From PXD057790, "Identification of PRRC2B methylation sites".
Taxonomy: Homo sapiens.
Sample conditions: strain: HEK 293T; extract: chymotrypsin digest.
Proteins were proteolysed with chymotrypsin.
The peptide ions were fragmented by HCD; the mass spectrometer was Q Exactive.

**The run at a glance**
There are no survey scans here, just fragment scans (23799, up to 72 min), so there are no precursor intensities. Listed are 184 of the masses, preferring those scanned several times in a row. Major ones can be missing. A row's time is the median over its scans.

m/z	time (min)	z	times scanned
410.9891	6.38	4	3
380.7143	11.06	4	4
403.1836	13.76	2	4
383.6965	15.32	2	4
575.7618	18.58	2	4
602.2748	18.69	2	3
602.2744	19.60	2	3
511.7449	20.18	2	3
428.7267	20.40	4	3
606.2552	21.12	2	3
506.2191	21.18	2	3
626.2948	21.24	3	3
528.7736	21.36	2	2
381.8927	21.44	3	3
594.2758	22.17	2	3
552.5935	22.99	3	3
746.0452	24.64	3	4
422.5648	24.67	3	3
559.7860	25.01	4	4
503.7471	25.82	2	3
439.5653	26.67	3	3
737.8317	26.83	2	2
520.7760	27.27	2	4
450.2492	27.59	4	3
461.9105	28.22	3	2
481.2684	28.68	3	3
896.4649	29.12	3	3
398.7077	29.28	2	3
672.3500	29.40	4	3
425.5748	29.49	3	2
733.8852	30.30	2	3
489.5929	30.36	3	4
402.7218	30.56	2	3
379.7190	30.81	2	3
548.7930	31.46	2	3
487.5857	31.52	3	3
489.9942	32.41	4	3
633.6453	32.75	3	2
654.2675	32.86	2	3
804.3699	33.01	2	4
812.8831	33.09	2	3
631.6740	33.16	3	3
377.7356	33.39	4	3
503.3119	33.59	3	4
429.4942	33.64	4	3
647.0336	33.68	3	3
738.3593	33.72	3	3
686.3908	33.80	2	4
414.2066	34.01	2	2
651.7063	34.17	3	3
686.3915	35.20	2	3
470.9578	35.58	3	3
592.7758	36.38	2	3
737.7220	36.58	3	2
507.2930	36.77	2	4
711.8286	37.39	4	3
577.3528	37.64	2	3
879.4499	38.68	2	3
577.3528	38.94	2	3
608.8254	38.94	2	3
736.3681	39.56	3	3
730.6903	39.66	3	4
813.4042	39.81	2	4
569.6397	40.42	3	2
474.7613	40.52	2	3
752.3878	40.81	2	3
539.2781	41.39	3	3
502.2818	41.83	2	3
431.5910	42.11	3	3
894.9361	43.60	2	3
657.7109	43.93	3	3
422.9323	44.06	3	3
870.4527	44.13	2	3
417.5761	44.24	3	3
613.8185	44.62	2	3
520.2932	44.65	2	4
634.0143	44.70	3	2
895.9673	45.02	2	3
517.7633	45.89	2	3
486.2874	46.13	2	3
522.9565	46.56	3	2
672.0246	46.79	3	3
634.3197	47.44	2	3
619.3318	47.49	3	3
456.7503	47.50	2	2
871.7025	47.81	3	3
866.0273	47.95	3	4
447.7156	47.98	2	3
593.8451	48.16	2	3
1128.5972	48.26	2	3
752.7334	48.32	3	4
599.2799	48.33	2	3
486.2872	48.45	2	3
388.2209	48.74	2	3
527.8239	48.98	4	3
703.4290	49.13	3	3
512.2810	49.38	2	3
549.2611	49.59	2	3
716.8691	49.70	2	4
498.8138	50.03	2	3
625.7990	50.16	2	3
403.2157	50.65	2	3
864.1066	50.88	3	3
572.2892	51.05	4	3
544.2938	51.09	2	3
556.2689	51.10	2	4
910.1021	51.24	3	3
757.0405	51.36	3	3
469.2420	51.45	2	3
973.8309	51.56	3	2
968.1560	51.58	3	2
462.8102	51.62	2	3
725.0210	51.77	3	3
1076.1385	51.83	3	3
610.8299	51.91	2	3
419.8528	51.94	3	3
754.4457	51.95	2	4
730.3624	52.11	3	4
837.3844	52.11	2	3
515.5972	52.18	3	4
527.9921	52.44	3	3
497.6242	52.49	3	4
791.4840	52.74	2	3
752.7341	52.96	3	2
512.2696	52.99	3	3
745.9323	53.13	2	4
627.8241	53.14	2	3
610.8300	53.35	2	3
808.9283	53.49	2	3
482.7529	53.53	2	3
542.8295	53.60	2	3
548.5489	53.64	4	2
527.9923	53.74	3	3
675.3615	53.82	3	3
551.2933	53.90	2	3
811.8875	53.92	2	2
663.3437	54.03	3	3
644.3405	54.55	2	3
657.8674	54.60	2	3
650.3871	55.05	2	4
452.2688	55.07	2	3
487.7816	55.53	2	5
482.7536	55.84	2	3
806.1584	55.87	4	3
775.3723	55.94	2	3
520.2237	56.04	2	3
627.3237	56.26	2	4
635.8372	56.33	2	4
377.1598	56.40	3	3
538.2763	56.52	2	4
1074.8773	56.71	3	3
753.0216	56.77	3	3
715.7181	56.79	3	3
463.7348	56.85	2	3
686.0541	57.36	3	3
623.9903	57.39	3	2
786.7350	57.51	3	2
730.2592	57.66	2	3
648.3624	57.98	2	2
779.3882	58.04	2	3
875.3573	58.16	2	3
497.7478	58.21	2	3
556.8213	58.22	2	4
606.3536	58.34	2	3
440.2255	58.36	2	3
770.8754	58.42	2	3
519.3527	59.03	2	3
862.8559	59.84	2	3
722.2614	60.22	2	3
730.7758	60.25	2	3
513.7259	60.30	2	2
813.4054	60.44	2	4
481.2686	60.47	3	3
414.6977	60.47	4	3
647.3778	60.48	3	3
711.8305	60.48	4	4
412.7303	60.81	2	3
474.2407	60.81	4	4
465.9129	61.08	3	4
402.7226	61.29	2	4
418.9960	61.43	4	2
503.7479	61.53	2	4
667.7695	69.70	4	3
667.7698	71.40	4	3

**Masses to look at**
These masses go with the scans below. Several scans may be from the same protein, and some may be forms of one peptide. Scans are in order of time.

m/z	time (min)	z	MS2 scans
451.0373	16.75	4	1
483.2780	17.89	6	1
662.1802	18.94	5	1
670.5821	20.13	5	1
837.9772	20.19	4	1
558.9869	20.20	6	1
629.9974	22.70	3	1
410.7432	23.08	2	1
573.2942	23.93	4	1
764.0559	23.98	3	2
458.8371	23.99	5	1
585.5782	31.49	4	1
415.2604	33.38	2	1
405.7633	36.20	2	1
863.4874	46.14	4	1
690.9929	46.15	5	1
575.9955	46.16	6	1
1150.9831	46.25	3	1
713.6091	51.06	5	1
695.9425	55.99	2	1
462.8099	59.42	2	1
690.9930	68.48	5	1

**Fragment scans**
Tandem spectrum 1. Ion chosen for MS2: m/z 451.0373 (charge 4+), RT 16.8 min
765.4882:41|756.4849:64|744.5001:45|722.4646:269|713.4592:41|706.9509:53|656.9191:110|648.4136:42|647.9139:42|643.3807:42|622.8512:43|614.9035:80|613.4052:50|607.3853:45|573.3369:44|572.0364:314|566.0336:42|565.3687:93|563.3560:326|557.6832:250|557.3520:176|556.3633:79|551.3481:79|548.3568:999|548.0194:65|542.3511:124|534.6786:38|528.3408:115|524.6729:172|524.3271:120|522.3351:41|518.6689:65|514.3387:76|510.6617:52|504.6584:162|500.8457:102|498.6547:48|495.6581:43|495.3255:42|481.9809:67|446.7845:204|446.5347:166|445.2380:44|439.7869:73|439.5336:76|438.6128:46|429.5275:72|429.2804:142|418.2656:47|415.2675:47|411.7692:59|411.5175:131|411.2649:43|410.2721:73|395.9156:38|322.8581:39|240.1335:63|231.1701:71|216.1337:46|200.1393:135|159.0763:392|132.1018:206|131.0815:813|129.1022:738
Call: SAAKSKVEKKKKEKVL (confident, 99%)
Source protein: Large ribosomal subunit protein eL6 (RPL6, Q02878)
Explained peaks: y(1) 132.1018 | y(2) 231.1701 | y(6) 744.5001 | y(8)++ 500.8457 | y(9)++ 565.3687 | y(10)++ 614.9035 | y(10)+++ 410.2721 | y(12)++ 722.4646 | y(12)+++ 481.9809 | y(13)+++ 524.6729 | y(14)+++ 548.3568 | y(14)++++ 411.5175 | y(15)+++ 572.0364 | y(15)++++ 429.2804 | b(2) 159.0763 | b(5) 445.2380 | b(6) 573.3369 | b(11)+++ 395.9156 | b(12)+++ 438.6128 | b(14)+++ 524.3271 | b(15)+++ 557.3520 | y(9)-H2O++ 556.3633 | y(12)-H2O++ 713.4592 | b(12)-H2O++ 648.4136 | a(2) 131.0815 | parent-H2O++++ 446.5347 | parent-NH3++++ 446.7845 | internal-AK 200.1393 | internal-KS 216.1337 | internal-AKSK 415.2675 | y(14)++++ 13C 411.7692 | y(15)++++ 13C 429.5275 | b(15)+++ 13C 557.6832

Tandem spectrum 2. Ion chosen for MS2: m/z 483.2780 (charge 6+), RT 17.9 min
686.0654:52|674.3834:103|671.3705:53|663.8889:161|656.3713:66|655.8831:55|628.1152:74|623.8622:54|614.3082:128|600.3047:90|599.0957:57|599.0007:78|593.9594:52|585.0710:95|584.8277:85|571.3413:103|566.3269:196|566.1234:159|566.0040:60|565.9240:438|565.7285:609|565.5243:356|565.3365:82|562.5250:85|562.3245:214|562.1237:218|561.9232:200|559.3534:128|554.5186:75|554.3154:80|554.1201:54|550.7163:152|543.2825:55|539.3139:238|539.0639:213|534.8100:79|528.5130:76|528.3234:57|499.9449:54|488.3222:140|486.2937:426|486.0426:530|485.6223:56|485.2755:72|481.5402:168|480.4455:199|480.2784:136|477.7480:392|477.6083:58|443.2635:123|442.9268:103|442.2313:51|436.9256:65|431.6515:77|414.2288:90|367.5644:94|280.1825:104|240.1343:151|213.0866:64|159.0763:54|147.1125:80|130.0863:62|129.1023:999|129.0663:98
Call: AGEKVEKPDTKEKKPEAKKVDAGGKVK (confident, 99%)
Source protein: Large ribosomal subunit protein eL6 (RPL6, Q02878)
Explained peaks: y(1) 147.1125 | y(5) 488.3222 | y(6) 559.3534 | y(6)++ 280.1825 | y(7) 674.3834 | y(11)+++ 367.5644 | y(13)++ 663.8889 | y(13)+++ 442.9268 | y(14)+++ 485.6223 | y(15)+++ 528.3234 | y(16)+++ 571.3413 | y(19)+++ 686.0654 | b(2) 129.0663 | b(5) 485.2755 | b(6) 614.3082 | b(9)++ 477.7480 | b(16)+++ 599.0007 | y(1)-H2O 129.1023 | y(1)-NH3 130.0863 | y(7)-H2O 656.3713 | parent-H2O^6 480.2784 | parent-NH3^6 480.4455 | internal-KPDT 442.2313 | y(13)+++ 13C 443.2635

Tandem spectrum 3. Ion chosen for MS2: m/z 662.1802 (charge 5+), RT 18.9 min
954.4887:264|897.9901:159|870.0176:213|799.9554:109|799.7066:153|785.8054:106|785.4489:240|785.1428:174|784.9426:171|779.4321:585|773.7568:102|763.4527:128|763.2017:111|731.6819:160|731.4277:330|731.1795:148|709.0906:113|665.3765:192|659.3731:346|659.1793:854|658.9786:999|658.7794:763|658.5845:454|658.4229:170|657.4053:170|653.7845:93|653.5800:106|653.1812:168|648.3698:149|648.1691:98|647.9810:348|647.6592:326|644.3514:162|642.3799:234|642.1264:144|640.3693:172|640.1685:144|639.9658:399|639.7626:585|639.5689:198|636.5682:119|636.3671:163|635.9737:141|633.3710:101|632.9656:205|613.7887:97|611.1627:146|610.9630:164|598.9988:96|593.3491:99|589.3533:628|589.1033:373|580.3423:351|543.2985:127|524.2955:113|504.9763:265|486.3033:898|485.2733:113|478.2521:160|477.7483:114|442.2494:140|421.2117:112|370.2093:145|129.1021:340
Compared with scan 2, this peptide measures about 412.24 Da heavier. The peaks in common include that scan's b(5), b(9)++ and b(16)+++. Shifted by that mass, divided by the ion's charge: that scan's y(6)++ to 486.3033 (y(10)++ here), y(11)+++ to 504.9763 (y(15)+++ here), y(13)++ to 870.0176 (y(17)++ here), y(13)+++ to 580.3423 (y(17)+++ here).
Call: AGEKVEKPDTKEKKPEAKKVDAGGKVKKGNL (probable, 90%)
Source protein: Large ribosomal subunit protein eL6 (RPL6, Q02878)
Explained peaks: y(6) 658.4229 | y(10)++ 486.3033 | y(12)++ 593.3491 | y(13)++ 657.4053 | y(15)+++ 504.9763 | y(17)++ 870.0176 | y(17)+++ 580.3423 | y(22)+++ 785.1428 | y(29)^5 636.5682 | b(5) 485.2733 | b(9) 954.4887 | b(9)++ 477.7483 | b(14)++ 784.9426 | b(16)++ 897.9901 | b(16)+++ 598.9988 | b(18)+++ 665.3765 | b(21)+++ 779.4321 | parent-H2O^5 658.5845 | parent-NH3^5 658.7794 | parent-NH3^5 13C 658.9786 | parent-NH3^5 13C2 659.1793 | b(14)++ 13C 785.4489

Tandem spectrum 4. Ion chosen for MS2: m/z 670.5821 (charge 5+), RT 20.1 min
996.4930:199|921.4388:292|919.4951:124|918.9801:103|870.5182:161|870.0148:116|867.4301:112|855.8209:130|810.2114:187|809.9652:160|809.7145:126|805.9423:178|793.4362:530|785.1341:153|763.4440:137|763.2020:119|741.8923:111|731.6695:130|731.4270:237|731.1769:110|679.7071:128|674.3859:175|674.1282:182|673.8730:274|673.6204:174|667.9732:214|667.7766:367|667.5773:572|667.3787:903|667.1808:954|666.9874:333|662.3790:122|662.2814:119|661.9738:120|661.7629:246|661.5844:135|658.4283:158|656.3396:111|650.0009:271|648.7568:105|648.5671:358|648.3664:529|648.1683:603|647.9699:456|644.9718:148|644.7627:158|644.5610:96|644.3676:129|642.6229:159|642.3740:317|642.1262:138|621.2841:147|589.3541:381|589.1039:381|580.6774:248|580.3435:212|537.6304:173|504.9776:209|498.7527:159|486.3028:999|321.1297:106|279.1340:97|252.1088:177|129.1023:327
Compared with scan 3, this peptide measures about 42.01 Da heavier. The peaks in common include that scan's y(6), y(10)++, y(15)+++, y(17)++, y(17)+++ and y(22)+++. Shifted by that mass, divided by the ion's charge: that scan's b(9) to 996.4930, b(9)++ to 498.7527, b(14)++ to 805.9423, b(16)++ to 918.9801, b(21)+++ to 793.4362.
Call: [Acetyl]-AGEKVEKPDTKEKKPEAKKVDAGGKVKKGNL (possible, 60%) / something else (possible, 40%)
Source protein: Large ribosomal subunit protein eL6 (RPL6, Q02878), if the peptide is right
Explained peaks: y(6) 658.4283 | y(10)++ 486.3028 | y(15)+++ 504.9776 | y(17)++ 870.0148 | y(17)+++ 580.3435 | y(22)+++ 785.1341 | y(24)+++ 855.8209 | y(30)^5 647.9699 | b(9) 996.4930 | b(9)++ 498.7527 | b(13)++ 741.8923 | b(14)++ 805.9423 | b(14)+++ 537.6304 | b(16)++ 918.9801 | b(21)+++ 793.4362 | parent-H2O^5 666.9874 | parent-NH3^5 667.1808 | y(17)+++ 13C 580.6774 | y(30)^5 13C 648.1683 | y(30)^5 13C2 648.3664 | y(30)^5 13C3 648.5671 | parent-NH3^5 13C 667.3787 | parent-NH3^5 13C2 667.5773 | parent-NH3^5 13C3 667.7766 | y(17)++ 13C 870.5182

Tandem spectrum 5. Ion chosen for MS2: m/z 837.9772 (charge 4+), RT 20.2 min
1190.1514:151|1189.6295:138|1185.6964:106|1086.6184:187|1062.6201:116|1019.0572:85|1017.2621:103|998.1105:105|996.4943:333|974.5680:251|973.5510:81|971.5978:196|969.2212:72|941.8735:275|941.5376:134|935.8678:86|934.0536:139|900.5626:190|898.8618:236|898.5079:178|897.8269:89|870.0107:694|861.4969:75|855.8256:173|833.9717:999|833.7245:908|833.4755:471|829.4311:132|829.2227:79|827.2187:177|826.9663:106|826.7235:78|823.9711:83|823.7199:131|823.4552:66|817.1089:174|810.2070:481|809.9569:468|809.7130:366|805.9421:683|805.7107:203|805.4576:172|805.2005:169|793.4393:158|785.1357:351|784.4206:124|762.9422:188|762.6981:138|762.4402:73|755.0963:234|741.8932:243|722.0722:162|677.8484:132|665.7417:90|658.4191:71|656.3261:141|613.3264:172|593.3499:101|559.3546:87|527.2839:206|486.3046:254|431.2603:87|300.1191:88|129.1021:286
Relative to scan 3, the neutral mass is about 42.02 Da heavier. Recurring here: scan 3's y(6), y(10)++, y(12)++, y(17)++ and y(22)+++. Shifted by that mass, divided by the ion's charge: scan 3's b(5) to 527.2839, b(9) to 996.4943, b(14)++ to 805.9421, b(21)+++ to 793.4393.
Call: [Acetyl]-AGEKVEKPDTKEKKPEAKKVDAGGKVKKGNL (confident, 99%)
Source protein: Large ribosomal subunit protein eL6 (RPL6, Q02878)
Explained peaks: y(4) 431.2603 | y(5) 559.3546 | y(6) 658.4191 | y(9) 900.5626 | y(10) 971.5978 | y(10)++ 486.3046 | y(11) 1086.6184 | y(12) 1185.6964 | y(12)++ 593.3499 | y(17)++ 870.0107 | y(18)++ 934.0536 | y(19)++ 998.1105 | y(19)+++ 665.7417 | y(20)++ 1062.6201 | y(22)+++ 785.1357 | y(24)+++ 855.8256 | y(26)+++ 941.5376 | y(27)+++ 974.5680 | y(28)+++ 1017.2621 | y(30)++++ 809.7130 | b(3) 300.1191 | b(5) 527.2839 | b(6) 656.3261 | b(7) 784.4206 | b(9) 996.4943 | b(11)++ 613.3264 | b(12)++ 677.8484 | b(13)++ 741.8932 | b(14)++ 805.9421 | b(19)+++ 722.0722 | b(20)+++ 755.0963 | b(21)+++ 793.4393 | b(22)+++ 817.1089 | b(25)+++ 897.8269 | b(27)+++ 973.5510 | y(17)-NH3++ 861.4969 | parent-H2O++++ 833.4755 | parent-NH3++++ 833.7245 | y(30)++++ 13C 809.9569 | y(30)++++ 13C2 810.2070 | parent-NH3++++ 13C 833.9717 | y(26)+++ 13C 941.8735

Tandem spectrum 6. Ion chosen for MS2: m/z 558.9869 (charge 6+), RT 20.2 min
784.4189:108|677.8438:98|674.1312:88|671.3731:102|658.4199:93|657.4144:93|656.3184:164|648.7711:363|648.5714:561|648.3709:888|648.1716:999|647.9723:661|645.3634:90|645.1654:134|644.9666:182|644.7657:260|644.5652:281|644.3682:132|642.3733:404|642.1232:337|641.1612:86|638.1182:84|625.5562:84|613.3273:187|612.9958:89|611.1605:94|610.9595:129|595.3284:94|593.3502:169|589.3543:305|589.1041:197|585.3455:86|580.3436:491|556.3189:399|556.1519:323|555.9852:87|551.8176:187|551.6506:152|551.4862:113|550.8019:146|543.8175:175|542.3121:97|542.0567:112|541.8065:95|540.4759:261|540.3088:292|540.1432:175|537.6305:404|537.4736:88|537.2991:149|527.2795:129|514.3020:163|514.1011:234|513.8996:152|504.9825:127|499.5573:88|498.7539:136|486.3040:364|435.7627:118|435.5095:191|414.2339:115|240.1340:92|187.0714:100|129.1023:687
The same neutral mass as scan 5, at another charge and at about the same time. Shared peaks include that scan's b(5), b(6), b(7), b(11)++, b(12)++, y(6), y(10)++ and y(12)++.
Call: [Acetyl]-AGEKVEKPDTKEKKPEAKKVDAGGKVKKGNL (probable, 90%)
Source protein: Large ribosomal subunit protein eL6 (RPL6, Q02878)
Explained peaks: y(6) 658.4199 | y(10)++ 486.3040 | y(11)++ 543.8175 | y(12)++ 593.3502 | y(15)+++ 504.9825 | y(17)+++ 580.3436 | y(30)^6 540.1432 | b(5) 527.2795 | b(6) 656.3184 | b(7) 784.4189 | b(9)++ 498.7539 | b(11)++ 613.3273 | b(12)++ 677.8438 | b(14)+++ 537.6305 | b(16)+++ 612.9958 | y(4)-NH3 414.2339 | parent-H2O^6 555.9852 | parent-NH3^6 556.1519 | y(30)^6 13C 540.3088 | y(30)^6 13C2 540.4759 | parent-NH3^6 13C 556.3189

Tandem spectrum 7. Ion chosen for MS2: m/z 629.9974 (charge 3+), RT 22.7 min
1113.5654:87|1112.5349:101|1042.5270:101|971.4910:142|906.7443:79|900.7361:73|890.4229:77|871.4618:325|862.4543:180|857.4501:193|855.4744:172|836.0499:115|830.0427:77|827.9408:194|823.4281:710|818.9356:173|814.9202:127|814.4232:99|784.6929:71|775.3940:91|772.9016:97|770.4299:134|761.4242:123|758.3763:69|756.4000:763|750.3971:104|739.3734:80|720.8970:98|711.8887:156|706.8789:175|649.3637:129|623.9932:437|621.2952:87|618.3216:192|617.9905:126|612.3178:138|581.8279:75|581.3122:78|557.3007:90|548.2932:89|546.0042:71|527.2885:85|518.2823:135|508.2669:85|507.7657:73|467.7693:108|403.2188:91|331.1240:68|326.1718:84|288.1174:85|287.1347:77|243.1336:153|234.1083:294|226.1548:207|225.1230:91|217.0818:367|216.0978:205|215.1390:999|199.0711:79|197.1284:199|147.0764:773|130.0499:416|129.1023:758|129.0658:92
Call: EITEQRKIDQKAVDSQ (confident, 99%)
Source protein: Large ribosomal subunit protein eL6 (RPL6, Q02878)
Explained peaks: y(1) 147.0764 | y(2) 234.1083 | y(7) 775.3940 | y(8) 890.4229 | y(13)++ 772.9016 | y(14)++ 823.4281 | b(2) 243.1336 | b(9)++ 557.3007 | b(12)++ 720.8970 | b(13)++ 770.4299 | b(14)++ 827.9408 | b(15)++ 871.4618 | y(1)-H2O 129.0658 | y(1)-NH3 130.0499 | y(2)-H2O 216.0978 | y(2)-NH3 217.0818 | y(3)-H2O 331.1240 | y(14)-H2O++ 814.4232 | y(14)-NH3++ 814.9202 | b(2)-H2O 225.1230 | b(3)-H2O 326.1718 | b(6)-H2O 739.3734 | b(9)-H2O++ 548.2932 | b(10)-H2O++ 612.3178 | b(12)-H2O++ 711.8887 | b(13)-H2O++ 761.4242 | b(14)-H2O++ 818.9356 | b(15)-H2O++ 862.4543 | a(2) 215.1390 | parent-H2O+++ 623.9932

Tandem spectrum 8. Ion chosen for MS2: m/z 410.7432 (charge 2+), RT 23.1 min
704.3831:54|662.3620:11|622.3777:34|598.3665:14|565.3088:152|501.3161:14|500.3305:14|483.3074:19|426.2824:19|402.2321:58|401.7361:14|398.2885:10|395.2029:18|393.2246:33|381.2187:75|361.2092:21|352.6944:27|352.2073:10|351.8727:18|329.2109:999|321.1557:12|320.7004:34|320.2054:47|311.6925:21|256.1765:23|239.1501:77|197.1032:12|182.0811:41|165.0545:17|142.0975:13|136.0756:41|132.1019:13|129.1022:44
Call: VRGIGRY (confident, 99%)
Source protein: Large ribosomal subunit protein eL6 (RPL6, Q02878)
Explained peaks: y(1) 182.0811 | y(3) 395.2029 | y(5) 565.3088 | y(6)++ 361.2092 | b(2) 256.1765 | b(4) 426.2824 | b(5) 483.3074 | b(6)++ 320.2054 | y(2)-NH3 321.1557 | y(6)-NH3 704.3831 | y(6)-NH3++ 352.6944 | b(2)-NH3 239.1501 | b(6)-NH3 622.3777 | b(6)-NH3++ 311.6925 | a(4) 398.2885 | parent-H2O++ 401.7361 | parent-NH3++ 402.2321 | imm Y 136.0756

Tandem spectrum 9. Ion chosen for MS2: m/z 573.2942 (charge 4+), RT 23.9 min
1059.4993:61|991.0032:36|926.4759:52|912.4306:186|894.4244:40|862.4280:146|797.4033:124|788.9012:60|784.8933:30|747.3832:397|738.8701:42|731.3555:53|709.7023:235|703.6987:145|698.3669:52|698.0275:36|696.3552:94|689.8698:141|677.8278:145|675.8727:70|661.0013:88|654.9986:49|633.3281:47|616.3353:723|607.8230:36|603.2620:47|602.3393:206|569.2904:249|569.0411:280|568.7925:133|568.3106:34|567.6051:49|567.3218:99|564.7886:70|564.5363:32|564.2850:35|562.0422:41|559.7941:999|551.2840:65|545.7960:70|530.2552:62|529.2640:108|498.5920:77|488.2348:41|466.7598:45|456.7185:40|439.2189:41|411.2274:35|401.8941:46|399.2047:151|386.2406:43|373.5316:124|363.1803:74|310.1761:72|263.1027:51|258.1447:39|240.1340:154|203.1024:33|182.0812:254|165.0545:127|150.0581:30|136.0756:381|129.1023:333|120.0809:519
Call: RKPRHQEGEIFDTEKEKY (confident, 99%)
Source protein: Large ribosomal subunit protein eL6 (RPL6, Q02878)
Explained peaks: y(1) 182.0812 | y(2) 310.1761 | y(3) 439.2189 | y(5) 696.3552 | y(6) 797.4033 | y(6)++ 399.2047 | y(7) 912.4306 | y(7)++ 456.7185 | y(8) 1059.4993 | y(8)++ 530.2552 | b(7)++ 466.7598 | b(9)++ 559.7941 | b(9)+++ 373.5316 | b(10)++ 616.3353 | b(10)+++ 411.2274 | b(11)++ 689.8698 | b(12)++ 747.3832 | b(12)+++ 498.5920 | b(14)++ 862.4280 | b(15)++ 926.4759 | b(16)++ 991.0032 | b(16)+++ 661.0013 | b(17)+++ 703.6987 | y(7)-H2O 894.4244 | b(9)-NH3++ 551.2840 | b(10)-NH3++ 607.8230 | b(12)-NH3++ 738.8701 | b(13)-H2O++ 788.9012 | parent-H2O++++ 568.7925 | parent-NH3++++ 569.0411 | internal-EK-H2O 240.1340 | internal-EK 258.1447 | internal-FD 263.1027 | internal-KEK 386.2406 | internal-TEKE 488.2348 | imm F 120.0809 | imm Y 136.0756 | parent-NH3++++ 13C 569.2904

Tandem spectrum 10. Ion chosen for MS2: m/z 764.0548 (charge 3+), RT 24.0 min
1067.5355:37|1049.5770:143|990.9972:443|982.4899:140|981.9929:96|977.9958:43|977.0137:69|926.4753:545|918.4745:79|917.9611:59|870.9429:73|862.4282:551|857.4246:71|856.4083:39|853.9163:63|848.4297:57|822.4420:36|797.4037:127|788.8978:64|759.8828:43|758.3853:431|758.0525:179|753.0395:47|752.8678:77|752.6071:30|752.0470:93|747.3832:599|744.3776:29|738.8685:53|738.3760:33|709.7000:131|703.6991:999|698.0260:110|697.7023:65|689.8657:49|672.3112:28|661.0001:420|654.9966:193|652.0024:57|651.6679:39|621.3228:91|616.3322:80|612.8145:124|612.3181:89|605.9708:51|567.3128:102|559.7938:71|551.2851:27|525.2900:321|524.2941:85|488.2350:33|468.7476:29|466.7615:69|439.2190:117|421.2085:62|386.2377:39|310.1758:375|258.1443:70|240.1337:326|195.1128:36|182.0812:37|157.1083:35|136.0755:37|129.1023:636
The same neutral mass as scan 9, in a different charge state and at about the same time. Recurring here: scan 9's b(12)++, b(14)++, b(15)++, b(16)++, y(1), y(2), y(3) and y(6).
Call: RKPRHQEGEIFDTEKEKY (confident, 99%)
Source protein: Large ribosomal subunit protein eL6 (RPL6, Q02878)
Explained peaks: y(1) 182.0812 | y(2) 310.1758 | y(3) 439.2190 | y(4) 567.3128 | y(6) 797.4037 | y(17)++ 1067.5355 | b(7)++ 466.7615 | b(9)++ 559.7938 | b(10)++ 616.3322 | b(11)++ 689.8657 | b(12)++ 747.3832 | b(14)++ 862.4282 | b(15)++ 926.4753 | b(16)++ 990.9972 | y(3)-H2O 421.2085 | b(9)-NH3++ 551.2851 | b(12)-H2O++ 738.3760 | b(12)-NH3++ 738.8685 | b(13)-H2O++ 788.8978 | b(14)-NH3++ 853.9163 | b(15)-NH3++ 917.9611 | b(16)-H2O++ 981.9929 | b(16)-NH3++ 982.4899 | parent-H2O+++ 758.0525 | parent-NH3+++ 758.3853 | internal-EK-H2O 240.1337 | internal-EK 258.1443 | internal-KEK 386.2377 | internal-TEKE 488.2350 | imm Y 136.0755

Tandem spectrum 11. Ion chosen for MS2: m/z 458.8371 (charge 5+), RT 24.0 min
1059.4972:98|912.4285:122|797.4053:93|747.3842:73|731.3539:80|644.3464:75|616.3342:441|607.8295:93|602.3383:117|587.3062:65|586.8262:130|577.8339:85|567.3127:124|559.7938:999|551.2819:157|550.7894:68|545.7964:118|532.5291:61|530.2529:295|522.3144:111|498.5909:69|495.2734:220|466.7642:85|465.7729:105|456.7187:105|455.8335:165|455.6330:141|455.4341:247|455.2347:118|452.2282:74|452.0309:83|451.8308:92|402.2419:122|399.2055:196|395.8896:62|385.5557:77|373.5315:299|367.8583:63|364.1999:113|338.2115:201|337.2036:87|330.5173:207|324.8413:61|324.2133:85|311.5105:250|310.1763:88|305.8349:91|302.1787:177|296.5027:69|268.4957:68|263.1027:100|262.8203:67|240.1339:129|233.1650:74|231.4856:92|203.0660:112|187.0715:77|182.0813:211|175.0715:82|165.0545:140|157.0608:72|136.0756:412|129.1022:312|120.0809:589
The same neutral mass as scan 9, at another charge and at about the same time. Shared peaks include that scan's y(1), y(2), y(6), y(6)++, y(7), y(7)++, y(8) and y(8)++.
Call: RKPRHQEGEIFDTEKEKY (confident, 99%)
Source protein: Large ribosomal subunit protein eL6 (RPL6, Q02878)
Explained peaks: y(1) 182.0813 | y(2) 310.1763 | y(4) 567.3127 | y(6) 797.4053 | y(6)++ 399.2055 | y(7) 912.4285 | y(7)++ 456.7187 | y(8) 1059.4972 | y(8)++ 530.2529 | b(5)++ 338.2115 | b(6)++ 402.2419 | b(6)+++ 268.4957 | b(7)++ 466.7642 | b(7)+++ 311.5105 | b(8)++ 495.2734 | b(8)+++ 330.5173 | b(9)++ 559.7938 | b(9)+++ 373.5315 | b(10)++ 616.3342 | b(12)++ 747.3842 | b(12)+++ 498.5909 | b(9)-H2O++ 550.7894 | b(9)-NH3++ 551.2819 | parent-H2O^5 455.2347 | parent-NH3^5 455.4341 | internal-EG 187.0715 | internal-FD 263.1027 | imm F 120.0809 | imm Y 136.0756 | parent-NH3^5 13C 455.6330 | parent-NH3^5 13C2 455.8335

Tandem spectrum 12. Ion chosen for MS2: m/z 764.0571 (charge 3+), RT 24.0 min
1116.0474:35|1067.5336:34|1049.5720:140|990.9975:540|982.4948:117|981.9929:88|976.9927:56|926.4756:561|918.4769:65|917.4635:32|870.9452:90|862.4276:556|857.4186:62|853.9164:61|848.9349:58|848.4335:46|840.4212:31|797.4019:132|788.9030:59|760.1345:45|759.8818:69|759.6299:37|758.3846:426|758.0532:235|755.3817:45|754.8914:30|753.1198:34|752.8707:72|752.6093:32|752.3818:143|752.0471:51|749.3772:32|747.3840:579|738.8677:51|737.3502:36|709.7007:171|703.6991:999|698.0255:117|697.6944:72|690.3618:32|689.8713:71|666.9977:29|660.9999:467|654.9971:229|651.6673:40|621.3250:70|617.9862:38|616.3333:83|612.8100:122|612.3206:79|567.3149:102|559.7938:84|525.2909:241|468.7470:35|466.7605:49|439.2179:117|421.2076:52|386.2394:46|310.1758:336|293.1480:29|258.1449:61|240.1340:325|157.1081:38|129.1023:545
The same neutral mass as scan 11, at another charge and at about the same time. Recurring here: scan 11's b(7)++, b(9)++, b(10)++, b(12)++, y(2), y(4) and y(6).
Call: RKPRHQEGEIFDTEKEKY (confident, 99%)
Source protein: Large ribosomal subunit protein eL6 (RPL6, Q02878)
Explained peaks: y(2) 310.1758 | y(3) 439.2179 | y(4) 567.3149 | y(6) 797.4019 | y(17)++ 1067.5336 | b(7)++ 466.7605 | b(9)++ 559.7938 | b(10)++ 616.3333 | b(11)++ 689.8713 | b(12)++ 747.3840 | b(14)++ 862.4276 | b(15)++ 926.4756 | b(16)++ 990.9975 | y(2)-NH3 293.1480 | y(3)-H2O 421.2076 | b(12)-NH3++ 738.8677 | b(13)-H2O++ 788.9030 | b(14)-NH3++ 853.9164 | b(15)-H2O++ 917.4635 | b(16)-H2O++ 981.9929 | parent-H2O+++ 758.0532 | parent-NH3+++ 758.3846 | internal-EK-H2O 240.1340 | internal-EK 258.1449 | internal-KEK 386.2394 | b(16)-H2O++ 13C 982.4948

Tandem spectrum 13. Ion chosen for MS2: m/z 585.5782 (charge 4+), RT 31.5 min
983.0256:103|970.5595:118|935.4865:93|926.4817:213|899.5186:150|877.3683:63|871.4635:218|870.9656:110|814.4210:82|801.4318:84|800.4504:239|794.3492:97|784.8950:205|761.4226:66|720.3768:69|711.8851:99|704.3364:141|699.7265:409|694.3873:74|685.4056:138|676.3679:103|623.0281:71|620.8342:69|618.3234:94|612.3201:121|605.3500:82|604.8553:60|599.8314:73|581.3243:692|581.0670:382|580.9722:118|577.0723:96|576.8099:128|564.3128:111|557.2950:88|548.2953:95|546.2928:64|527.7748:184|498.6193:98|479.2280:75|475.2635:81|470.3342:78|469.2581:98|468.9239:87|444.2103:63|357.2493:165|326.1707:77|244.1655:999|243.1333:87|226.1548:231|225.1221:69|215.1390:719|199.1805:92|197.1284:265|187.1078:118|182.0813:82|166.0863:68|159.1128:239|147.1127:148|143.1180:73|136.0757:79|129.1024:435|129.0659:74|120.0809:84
Compared with scan 7, this peptide measures about 451.31 Da heavier. Shared peaks include scan 7's b(2), b(9)++ and b(15)++.
Call: EITEQRKIDQKAVDSQILPK (confident, 99%)
Source protein: Large ribosomal subunit protein eL6 (RPL6, Q02878)
Explained peaks: y(1) 147.1127 | y(2) 244.1655 | y(3) 357.2493 | y(4) 470.3342 | y(7) 800.4504 | y(8) 899.5186 | y(9) 970.5595 | y(16)+++ 623.0281 | y(18)+++ 699.7265 | b(2) 243.1333 | b(9)++ 557.2950 | b(15)++ 871.4635 | b(16)++ 935.4865 | y(1)-H2O 129.1024 | y(2)-H2O 226.1548 | y(11)-H2O++ 604.8553 | y(11)-NH3++ 605.3500 | b(2)-H2O 225.1221 | b(3)-H2O 326.1707 | b(9)-H2O++ 548.2953 | b(10)-H2O++ 612.3201 | b(11)-H2O++ 676.3679 | b(12)-H2O++ 711.8851 | b(13)-H2O++ 761.4226 | b(16)-H2O++ 926.4817 | b(17)-H2O++ 983.0256 | a(2) 215.1390 | parent-NH3++++ 581.3243 | internal-DSQI 444.2103

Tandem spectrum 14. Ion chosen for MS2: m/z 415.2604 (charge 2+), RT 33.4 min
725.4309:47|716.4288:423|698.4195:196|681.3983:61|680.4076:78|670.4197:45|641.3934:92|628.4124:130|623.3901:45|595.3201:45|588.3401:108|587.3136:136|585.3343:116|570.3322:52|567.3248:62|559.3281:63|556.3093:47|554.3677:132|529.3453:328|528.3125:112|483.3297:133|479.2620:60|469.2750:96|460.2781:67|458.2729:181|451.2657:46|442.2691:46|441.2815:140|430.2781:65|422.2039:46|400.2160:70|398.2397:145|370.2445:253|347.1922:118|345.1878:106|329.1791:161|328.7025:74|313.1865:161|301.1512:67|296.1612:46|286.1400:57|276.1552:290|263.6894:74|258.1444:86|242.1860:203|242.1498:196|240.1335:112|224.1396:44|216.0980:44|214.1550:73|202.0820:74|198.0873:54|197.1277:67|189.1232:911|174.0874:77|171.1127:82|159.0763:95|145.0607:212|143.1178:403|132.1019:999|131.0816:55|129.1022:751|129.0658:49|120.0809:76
Call: LKQLASGL (confident, 99%)
Source protein: Large ribosomal subunit protein eL6 (RPL6, Q02878)
Explained peaks: y(1) 132.1019 | y(2) 189.1232 | y(3) 276.1552 | y(4) 347.1922 | y(5) 460.2781 | y(6) 588.3401 | y(7) 716.4288 | b(2) 242.1860 | b(3) 370.2445 | b(4) 483.3297 | b(5) 554.3677 | b(6) 641.3934 | b(7) 698.4195 | y(2)-H2O 171.1127 | y(3)-H2O 258.1444 | y(4)-H2O 329.1791 | y(5)-H2O 442.2691 | b(6)-H2O 623.3901 | b(7)-H2O 680.4076 | b(7)-NH3 681.3983 | a(7) 670.4197 | internal-AS-CO 131.0816 | internal-SG 145.0607 | internal-AS 159.0763 | internal-ASG-H2O 198.0873 | internal-QL-CO 214.1550 | internal-ASG 216.0980 | internal-QL 242.1498 | internal-QLA 313.1865 | internal-QLAS 400.2160 | internal-KQLA 441.2815

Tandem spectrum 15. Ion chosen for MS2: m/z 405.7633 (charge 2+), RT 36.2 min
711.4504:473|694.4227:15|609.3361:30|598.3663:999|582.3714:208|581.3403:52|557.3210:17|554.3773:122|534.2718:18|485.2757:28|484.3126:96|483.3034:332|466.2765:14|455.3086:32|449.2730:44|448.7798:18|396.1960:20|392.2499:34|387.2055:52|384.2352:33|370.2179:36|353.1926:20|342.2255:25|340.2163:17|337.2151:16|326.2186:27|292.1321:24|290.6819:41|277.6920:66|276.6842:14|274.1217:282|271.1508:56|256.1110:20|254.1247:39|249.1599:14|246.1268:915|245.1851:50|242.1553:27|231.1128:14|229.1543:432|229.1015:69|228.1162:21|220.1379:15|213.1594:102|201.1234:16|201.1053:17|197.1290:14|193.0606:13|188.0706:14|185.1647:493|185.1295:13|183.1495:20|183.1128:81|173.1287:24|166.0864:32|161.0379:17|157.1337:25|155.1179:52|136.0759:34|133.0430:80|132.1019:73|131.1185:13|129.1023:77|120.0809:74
Call: VLNRVPL (confident, 99%)
Source protein: Large ribosomal subunit protein eL6 (RPL6, Q02878) (or a close relative)
Explained peaks: y(1) 132.1019 | y(2) 229.1543 | y(5) 598.3663 | y(6) 711.4504 | b(2) 213.1594 | b(4) 483.3034 | b(4)++ 242.1553 | b(5) 582.3714 | b(6)++ 340.2163 | y(5)-NH3 581.3403 | y(6)-NH3 694.4227 | b(4)-NH3 466.2765 | a(2) 185.1647 | a(4) 455.3086 | a(5) 554.3773 | internal-VP 197.1290 | internal-NR 271.1508 | internal-NRV 370.2179 | internal-LNR 384.2352

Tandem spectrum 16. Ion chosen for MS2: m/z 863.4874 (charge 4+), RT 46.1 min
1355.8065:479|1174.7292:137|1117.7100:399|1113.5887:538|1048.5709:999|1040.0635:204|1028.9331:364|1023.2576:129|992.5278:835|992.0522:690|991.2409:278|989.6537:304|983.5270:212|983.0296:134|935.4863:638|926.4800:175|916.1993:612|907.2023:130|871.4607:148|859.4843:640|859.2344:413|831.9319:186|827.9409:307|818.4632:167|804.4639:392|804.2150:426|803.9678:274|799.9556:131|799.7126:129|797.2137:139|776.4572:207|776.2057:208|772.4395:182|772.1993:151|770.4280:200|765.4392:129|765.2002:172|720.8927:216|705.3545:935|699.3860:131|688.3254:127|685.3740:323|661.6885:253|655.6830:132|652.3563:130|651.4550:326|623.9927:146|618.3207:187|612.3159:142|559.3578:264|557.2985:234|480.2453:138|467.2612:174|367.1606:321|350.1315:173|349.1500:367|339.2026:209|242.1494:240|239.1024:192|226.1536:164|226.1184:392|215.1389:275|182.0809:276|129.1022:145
Compared with scan 13, this peptide measures about 1111.64 Da heavier. Shared peaks include scan 13's b(9)++, b(15)++ and b(16)++. Moved by the same mass: that scan's y(2) to 1355.8065 (y(12) here).
Call: EITEQRKIDQKAVDSQILPKIKAIPQLQGY (confident, 99%)
Source protein: Large ribosomal subunit protein eL6 (RPL6, Q02878)
Explained peaks: y(1) 182.0809 | y(2) 239.1024 | y(3) 367.1606 | y(4) 480.2453 | y(6) 705.3545 | y(12) 1355.8065 | y(22)+++ 818.4632 | b(9) 1113.5887 | b(9)++ 557.2985 | b(11)++ 685.3740 | b(12)++ 720.8927 | b(13)++ 770.4280 | b(14)++ 827.9409 | b(15)++ 871.4607 | b(16)++ 935.4863 | b(16)+++ 623.9927 | b(17)+++ 661.6885 | b(18)++ 1048.5709 | b(18)+++ 699.3860 | b(24)+++ 916.1993 | b(26)+++ 991.2409 | b(27)+++ 1028.9331 | y(3)-H2O 349.1500 | y(3)-NH3 350.1315 | y(6)-NH3 688.3254 | b(16)-H2O++ 926.4800 | b(17)-H2O++ 983.0296 | b(18)-NH3++ 1040.0635 | a(2) 215.1389 | parent-NH3++++ 859.2344 | internal-PQ 226.1184 | internal-PK 226.1536 | internal-QI 242.1494 | internal-IPQ 339.2026 | internal-PQLQ 467.2612 | internal-PKIKAI 651.4550 | parent-NH3++++ 13C 859.4843 | b(17)-H2O++ 13C 983.5270

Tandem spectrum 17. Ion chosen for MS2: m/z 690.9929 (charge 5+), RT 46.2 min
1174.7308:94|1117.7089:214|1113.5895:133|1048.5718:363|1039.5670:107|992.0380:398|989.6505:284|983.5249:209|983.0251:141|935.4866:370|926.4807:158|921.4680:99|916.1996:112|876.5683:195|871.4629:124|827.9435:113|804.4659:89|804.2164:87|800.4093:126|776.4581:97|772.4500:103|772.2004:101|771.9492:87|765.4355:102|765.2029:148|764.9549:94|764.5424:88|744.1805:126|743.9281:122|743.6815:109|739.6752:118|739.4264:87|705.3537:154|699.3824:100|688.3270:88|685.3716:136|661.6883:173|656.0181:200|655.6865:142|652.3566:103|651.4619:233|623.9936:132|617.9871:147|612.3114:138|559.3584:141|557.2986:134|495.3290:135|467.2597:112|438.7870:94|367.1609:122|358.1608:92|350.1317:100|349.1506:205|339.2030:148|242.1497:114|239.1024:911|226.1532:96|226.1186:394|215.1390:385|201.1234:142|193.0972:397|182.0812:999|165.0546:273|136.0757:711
Same neutral mass as scan 16, in a different charge state and at about the same time. Recurring here: scan 16's b(17)+++, b(18)++, b(18)+++, b(24)+++, y(1), y(2), y(3) and y(6).
Call: EITEQRKIDQKAVDSQILPKIKAIPQLQGY (probable, 90%)
Source protein: Large ribosomal subunit protein eL6 (RPL6, Q02878)
Explained peaks: y(1) 182.0812 | y(2) 239.1024 | y(3) 367.1609 | y(6) 705.3537 | b(9) 1113.5895 | b(9)++ 557.2986 | b(11)++ 685.3716 | b(14)++ 827.9435 | b(15)++ 871.4629 | b(16)++ 935.4866 | b(16)+++ 623.9936 | b(17)++ 992.0380 | b(17)+++ 661.6883 | b(18)++ 1048.5718 | b(18)+++ 699.3824 | b(24)+++ 916.1996 | y(3)-H2O 349.1506 | y(3)-NH3 350.1317 | y(6)-NH3 688.3270 | b(16)-H2O++ 926.4807 | b(17)-H2O++ 983.0251 | b(18)-H2O++ 1039.5670 | a(2) 215.1390 | internal-PQ 226.1186 | internal-PK 226.1532 | internal-QI 242.1497 | internal-IPQ 339.2030 | internal-PQLQ 467.2597 | imm Y 136.0757 | b(17)-H2O++ 13C 983.5249

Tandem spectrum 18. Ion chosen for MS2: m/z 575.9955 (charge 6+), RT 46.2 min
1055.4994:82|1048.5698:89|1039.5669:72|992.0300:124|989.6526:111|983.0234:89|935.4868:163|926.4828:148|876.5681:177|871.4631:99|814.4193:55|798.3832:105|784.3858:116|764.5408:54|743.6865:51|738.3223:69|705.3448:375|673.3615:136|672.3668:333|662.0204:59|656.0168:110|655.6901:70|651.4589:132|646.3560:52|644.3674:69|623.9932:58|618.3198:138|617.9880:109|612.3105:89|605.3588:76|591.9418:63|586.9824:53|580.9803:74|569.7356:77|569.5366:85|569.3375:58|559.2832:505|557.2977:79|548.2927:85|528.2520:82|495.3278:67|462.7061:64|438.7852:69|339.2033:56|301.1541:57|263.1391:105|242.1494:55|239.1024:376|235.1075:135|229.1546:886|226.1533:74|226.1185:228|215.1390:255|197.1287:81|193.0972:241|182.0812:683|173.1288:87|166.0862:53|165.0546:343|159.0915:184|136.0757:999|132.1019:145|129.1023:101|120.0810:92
The same neutral mass as scan 17, in a different charge state and at about the same time. The peaks in common include that scan's b(9)++, b(15)++, b(16)++, b(16)+++, b(17)++, b(18)++, y(1) and y(2).
Call: EITEQRKIDQKAVDSQILPKIKAIPQLQGY (probable, 90%)
Source protein: Large ribosomal subunit protein eL6 (RPL6, Q02878)
Explained peaks: y(1) 182.0812 | y(2) 239.1024 | b(9)++ 557.2977 | b(15)++ 871.4631 | b(16)++ 935.4868 | b(16)+++ 623.9932 | b(17)++ 992.0300 | b(18)++ 1048.5698 | b(9)-H2O++ 548.2927 | b(16)-H2O++ 926.4828 | b(17)-H2O++ 983.0234 | b(18)-H2O++ 1039.5669 | a(2) 215.1390 | internal-IPQ 339.2033 | internal-PKIKAI 651.4589 | imm Y 136.0757

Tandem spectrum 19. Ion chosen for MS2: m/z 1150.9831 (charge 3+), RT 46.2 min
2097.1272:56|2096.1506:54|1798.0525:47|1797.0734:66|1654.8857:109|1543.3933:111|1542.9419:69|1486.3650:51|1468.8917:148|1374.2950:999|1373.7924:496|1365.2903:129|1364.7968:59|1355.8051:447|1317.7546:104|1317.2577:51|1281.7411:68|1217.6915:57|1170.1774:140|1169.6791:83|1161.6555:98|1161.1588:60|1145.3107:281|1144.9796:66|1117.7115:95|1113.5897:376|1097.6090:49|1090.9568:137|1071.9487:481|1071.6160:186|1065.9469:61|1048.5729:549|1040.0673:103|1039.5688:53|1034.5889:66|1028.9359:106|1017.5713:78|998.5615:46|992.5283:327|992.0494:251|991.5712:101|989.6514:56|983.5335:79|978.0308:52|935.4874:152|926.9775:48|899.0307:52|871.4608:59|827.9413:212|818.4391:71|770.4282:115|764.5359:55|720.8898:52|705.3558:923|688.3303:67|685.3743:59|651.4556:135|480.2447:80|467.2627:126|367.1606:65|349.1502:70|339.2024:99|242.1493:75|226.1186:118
The same neutral mass as scan 17, at another charge and at about the same time. The peaks in common include scan 17's b(9), b(11)++, b(14)++, b(15)++, b(16)++, b(18)++, y(3) and y(6).
Call: EITEQRKIDQKAVDSQILPKIKAIPQLQGY (confident, 99%)
Source protein: Large ribosomal subunit protein eL6 (RPL6, Q02878)
Explained peaks: y(3) 367.1606 | y(4) 480.2447 | y(6) 705.3558 | y(7) 818.4391 | y(9) 1017.5713 | y(12) 1355.8051 | y(13) 1468.8917 | y(16) 1797.0734 | y(16)++ 899.0307 | y(21)++ 1169.6791 | b(8) 998.5615 | b(9) 1113.5897 | b(11)++ 685.3743 | b(12)++ 720.8898 | b(13)++ 770.4282 | b(14) 1654.8857 | b(14)++ 827.9413 | b(15)++ 871.4608 | b(16)++ 935.4874 | b(18) 2096.1506 | b(18)++ 1048.5729 | b(20)++ 1161.1588 | b(21)++ 1217.6915 | b(22)++ 1281.7411 | b(23)++ 1317.2577 | b(24)++ 1373.7924 | b(26)++ 1486.3650 | y(3)-H2O 349.1502 | y(6)-NH3 688.3303 | b(16)-NH3++ 926.9775 | b(18)-H2O++ 1039.5688 | b(18)-NH3++ 1040.0673 | b(24)-H2O++ 1364.7968 | b(24)-NH3++ 1365.2903 | parent-H2O+++ 1144.9796 | parent-NH3+++ 1145.3107 | internal-PQ 226.1186 | internal-QI 242.1493 | internal-IPQ 339.2024 | internal-PQLQ 467.2627 | internal-PKIKAI 651.4556 | b(20)++ 13C 1161.6555 | y(21)++ 13C 1170.1774 | b(23)++ 13C 1317.7546 | b(24)++ 13C 1374.2950

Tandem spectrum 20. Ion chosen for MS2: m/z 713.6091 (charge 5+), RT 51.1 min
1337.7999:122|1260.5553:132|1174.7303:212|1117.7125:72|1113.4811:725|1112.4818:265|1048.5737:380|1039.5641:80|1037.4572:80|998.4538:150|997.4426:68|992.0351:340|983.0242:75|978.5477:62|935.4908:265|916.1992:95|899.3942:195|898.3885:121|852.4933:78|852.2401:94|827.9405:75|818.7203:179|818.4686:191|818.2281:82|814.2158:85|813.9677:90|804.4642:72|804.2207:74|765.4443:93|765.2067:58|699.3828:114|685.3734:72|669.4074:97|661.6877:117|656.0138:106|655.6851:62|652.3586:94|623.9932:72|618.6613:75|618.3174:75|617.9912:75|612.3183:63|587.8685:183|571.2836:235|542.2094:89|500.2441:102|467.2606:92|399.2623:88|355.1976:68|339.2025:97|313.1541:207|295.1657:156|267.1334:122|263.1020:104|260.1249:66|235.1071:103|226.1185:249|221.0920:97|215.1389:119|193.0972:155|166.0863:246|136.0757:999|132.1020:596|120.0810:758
Relative to scan 18, this peptide measures about 113.08 Da heavier. Shared peaks include scan 18's b(16)++, b(16)+++, b(17)++ and b(18)++. Moved by the same mass: that scan's y(1) to 295.1657 (y(2) here).
Call: EITEQRKIDQKAVDSQILPKIKAIPQLQGYL (probable, 90%)
Source protein: Large ribosomal subunit protein eL6 (RPL6, Q02878)
Explained peaks: y(1) 132.1020 | y(2) 295.1657 | b(11)++ 685.3734 | b(14)++ 827.9405 | b(16)++ 935.4908 | b(16)+++ 623.9932 | b(17)++ 992.0351 | b(17)+++ 661.6877 | b(18)++ 1048.5737 | b(18)+++ 699.3828 | b(24)+++ 916.1992 | b(10)-H2O++ 612.3183 | b(17)-H2O++ 983.0242 | b(18)-H2O++ 1039.5641 | a(2) 215.1389 | internal-IPQ 339.2025 | internal-PQLQ 467.2606 | imm Y 136.0757
Likely also present: RDLDAPDDVDFF [z=2] - y(1) 166.0863 | y(2) 313.1541 | b(4) 500.2441 | b(5) 571.2836 | b(8) 898.3885 | b(10) 1112.4818

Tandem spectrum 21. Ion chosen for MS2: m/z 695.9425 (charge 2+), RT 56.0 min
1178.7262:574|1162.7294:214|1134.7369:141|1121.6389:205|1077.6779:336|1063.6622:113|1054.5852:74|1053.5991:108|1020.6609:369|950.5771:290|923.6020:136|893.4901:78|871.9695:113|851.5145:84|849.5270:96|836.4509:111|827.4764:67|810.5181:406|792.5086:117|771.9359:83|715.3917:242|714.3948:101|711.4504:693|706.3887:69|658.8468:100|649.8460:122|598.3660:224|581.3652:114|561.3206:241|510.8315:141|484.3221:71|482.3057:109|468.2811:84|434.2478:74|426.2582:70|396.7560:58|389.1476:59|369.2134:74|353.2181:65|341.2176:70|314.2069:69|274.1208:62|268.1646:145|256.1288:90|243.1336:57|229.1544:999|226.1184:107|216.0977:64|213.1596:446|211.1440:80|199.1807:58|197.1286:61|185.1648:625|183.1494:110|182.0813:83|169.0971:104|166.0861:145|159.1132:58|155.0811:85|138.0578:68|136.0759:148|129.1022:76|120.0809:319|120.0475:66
Against scan 15, this peptide measures about 580.36 Da heavier. Recurring here: that scan's y(2), y(5) and y(6). Shifted by that mass: that scan's b(4) to 1063.6622 (b(10) here), b(5) to 1162.7294 (b(11) here).
Call: LVTGPLVLNRVPL (confident, 99%)
Source protein: Large ribosomal subunit protein eL6 (RPL6, Q02878)
Explained peaks: y(2) 229.1544 | y(4) 484.3221 | y(5) 598.3660 | y(6) 711.4504 | y(7) 810.5181 | y(8) 923.6020 | y(9) 1020.6609 | y(9)++ 510.8315 | y(10) 1077.6779 | y(11) 1178.7262 | b(2) 213.1596 | b(3) 314.2069 | b(5) 468.2811 | b(6) 581.3652 | b(10) 1063.6622 | b(11) 1162.7294 | y(2)-H2O 211.1440 | b(4)-H2O 353.2181 | a(2) 185.1648 | a(11) 1134.7369 | internal-GP 155.0811 | internal-VP 197.1286 | internal-TGP 256.1288 | internal-GPL 268.1646 | internal-TGPL 369.2134

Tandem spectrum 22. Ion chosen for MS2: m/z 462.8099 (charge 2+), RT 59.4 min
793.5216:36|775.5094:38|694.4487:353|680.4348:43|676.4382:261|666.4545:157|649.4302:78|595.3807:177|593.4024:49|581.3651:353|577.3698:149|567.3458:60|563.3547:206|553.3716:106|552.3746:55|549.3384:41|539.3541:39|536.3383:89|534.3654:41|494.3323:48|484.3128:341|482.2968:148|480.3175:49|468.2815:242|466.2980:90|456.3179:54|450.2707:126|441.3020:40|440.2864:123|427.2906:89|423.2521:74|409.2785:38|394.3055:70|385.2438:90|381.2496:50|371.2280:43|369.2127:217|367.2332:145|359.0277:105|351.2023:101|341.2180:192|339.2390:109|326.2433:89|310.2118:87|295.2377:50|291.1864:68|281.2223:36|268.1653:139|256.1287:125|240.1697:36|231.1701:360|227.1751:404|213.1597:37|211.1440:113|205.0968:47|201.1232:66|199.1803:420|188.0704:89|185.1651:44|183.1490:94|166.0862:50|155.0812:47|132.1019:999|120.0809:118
Call: LLVTGPLVL (confident, 99%)
Source protein: Large ribosomal subunit protein eL6 (RPL6, Q02878)
Explained peaks: y(1) 132.1019 | y(2) 231.1701 | y(4) 441.3020 | b(2) 227.1751 | b(3) 326.2433 | b(4) 427.2906 | b(5) 484.3128 | b(6) 581.3651 | b(7) 694.4487 | b(8) 793.5216 | y(2)-H2O 213.1597 | y(7)-H2O 680.4348 | b(4)-H2O 409.2785 | b(5)-H2O 466.2980 | b(6)-H2O 563.3547 | b(7)-H2O 676.4382 | b(8)-H2O 775.5094 | a(2) 199.1803 | a(5) 456.3179 | a(6) 553.3716 | a(7) 666.4545 | internal-GP 155.0812 | internal-PL-CO 183.1490 | internal-VT 201.1232 | internal-PL 211.1440 | internal-TGP 256.1287 | internal-GPL 268.1653 | internal-PLV 310.2118 | internal-GPLV 367.2332 | internal-TGPL 369.2127 | internal-LVTG 371.2280

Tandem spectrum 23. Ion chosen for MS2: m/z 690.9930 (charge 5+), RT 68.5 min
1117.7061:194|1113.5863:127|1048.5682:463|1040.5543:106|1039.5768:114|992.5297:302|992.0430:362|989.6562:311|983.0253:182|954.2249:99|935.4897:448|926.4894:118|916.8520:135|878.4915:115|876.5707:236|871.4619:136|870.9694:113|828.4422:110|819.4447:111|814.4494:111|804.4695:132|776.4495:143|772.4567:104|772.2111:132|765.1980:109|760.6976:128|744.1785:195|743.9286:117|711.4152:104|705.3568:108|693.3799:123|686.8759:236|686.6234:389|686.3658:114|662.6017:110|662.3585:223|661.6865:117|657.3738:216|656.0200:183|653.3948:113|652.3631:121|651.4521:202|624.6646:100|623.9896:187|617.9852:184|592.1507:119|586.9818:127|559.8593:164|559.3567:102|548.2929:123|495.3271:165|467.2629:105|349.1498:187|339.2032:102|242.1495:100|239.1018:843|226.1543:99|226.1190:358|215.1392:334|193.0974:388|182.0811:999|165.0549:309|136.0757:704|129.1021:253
The same precursor as scan 17, but 22 min later. The peaks in common include scan 17's b(16)++, b(16)+++, b(17)++, b(17)+++, b(18)++, y(1), y(2) and y(6).
Call: EITEQRKIDQKAVDSQILPKIKAIPQLQGY (probable, 90%)
Source protein: Large ribosomal subunit protein eL6 (RPL6, Q02878)
Explained peaks: y(1) 182.0811 | y(2) 239.1018 | y(6) 705.3568 | b(9) 1113.5863 | b(15)++ 871.4619 | b(16)++ 935.4897 | b(16)+++ 623.9896 | b(17)++ 992.0430 | b(17)+++ 661.6865 | b(18)++ 1048.5682 | b(23)+++ 878.4915 | y(3)-H2O 349.1498 | b(9)-H2O++ 548.2929 | b(16)-H2O++ 926.4894 | b(17)-H2O++ 983.0253 | b(18)-H2O++ 1039.5768 | a(2) 215.1392 | internal-PQ 226.1190 | internal-PK 226.1543 | internal-QI 242.1495 | internal-IPQ 339.2032 | internal-PQLQ 467.2629 | internal-PKIKAI 651.4521 | imm Y 136.0757

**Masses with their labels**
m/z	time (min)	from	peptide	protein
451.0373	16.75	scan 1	SAAKSKVEKKKKEKVL	RPL6
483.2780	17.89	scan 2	AGEKVEKPDTKEKKPEAKKVDAGGKVK	RPL6
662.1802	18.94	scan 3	AGEKVEKPDTKEKKPEAKKVDAGGKVKKGNL	RPL6
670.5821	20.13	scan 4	[Acetyl]-AGEKVEKPDTKEKKPEAKKVDAGGKVKKGNL (uncertain)	RPL6, if the peptide is right
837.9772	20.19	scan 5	[Acetyl]-AGEKVEKPDTKEKKPEAKKVDAGGKVKKGNL	RPL6
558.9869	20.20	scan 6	[Acetyl]-AGEKVEKPDTKEKKPEAKKVDAGGKVKKGNL	RPL6
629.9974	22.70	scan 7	EITEQRKIDQKAVDSQ	RPL6
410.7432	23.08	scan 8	VRGIGRY	RPL6
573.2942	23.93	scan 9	RKPRHQEGEIFDTEKEKY	RPL6
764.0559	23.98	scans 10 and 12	RKPRHQEGEIFDTEKEKY	RPL6
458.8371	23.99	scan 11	RKPRHQEGEIFDTEKEKY	RPL6
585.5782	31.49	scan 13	EITEQRKIDQKAVDSQILPK	RPL6
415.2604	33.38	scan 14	LKQLASGL	RPL6
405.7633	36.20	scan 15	VLNRVPL	RPL6 (or a close relative)
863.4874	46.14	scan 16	EITEQRKIDQKAVDSQILPKIKAIPQLQGY	RPL6
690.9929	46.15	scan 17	EITEQRKIDQKAVDSQILPKIKAIPQLQGY	RPL6
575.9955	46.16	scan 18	EITEQRKIDQKAVDSQILPKIKAIPQLQGY	RPL6
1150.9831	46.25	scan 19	EITEQRKIDQKAVDSQILPKIKAIPQLQGY	RPL6
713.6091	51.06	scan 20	EITEQRKIDQKAVDSQILPKIKAIPQLQGYL	RPL6
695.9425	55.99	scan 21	LVTGPLVLNRVPL	RPL6
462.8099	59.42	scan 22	LLVTGPLVL	RPL6
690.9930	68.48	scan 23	EITEQRKIDQKAVDSQILPKIKAIPQLQGY	RPL6

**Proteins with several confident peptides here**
- Scans 1, 2, 3, 5, 6, 7, 8, 9, 10, 11, 12, 13, 14, 15, 16, 17, 18, 19, 20, 21, 22 and 23: 13 peptides of Large ribosomal subunit protein eL6 (RPL6, Q02878). These scans cover residues 2-32, 51-57, 74-89, 165-186 and 223-271 of its 288 residues. 1 of the peptides could also come from a close relative. Scan 4 may belong here too.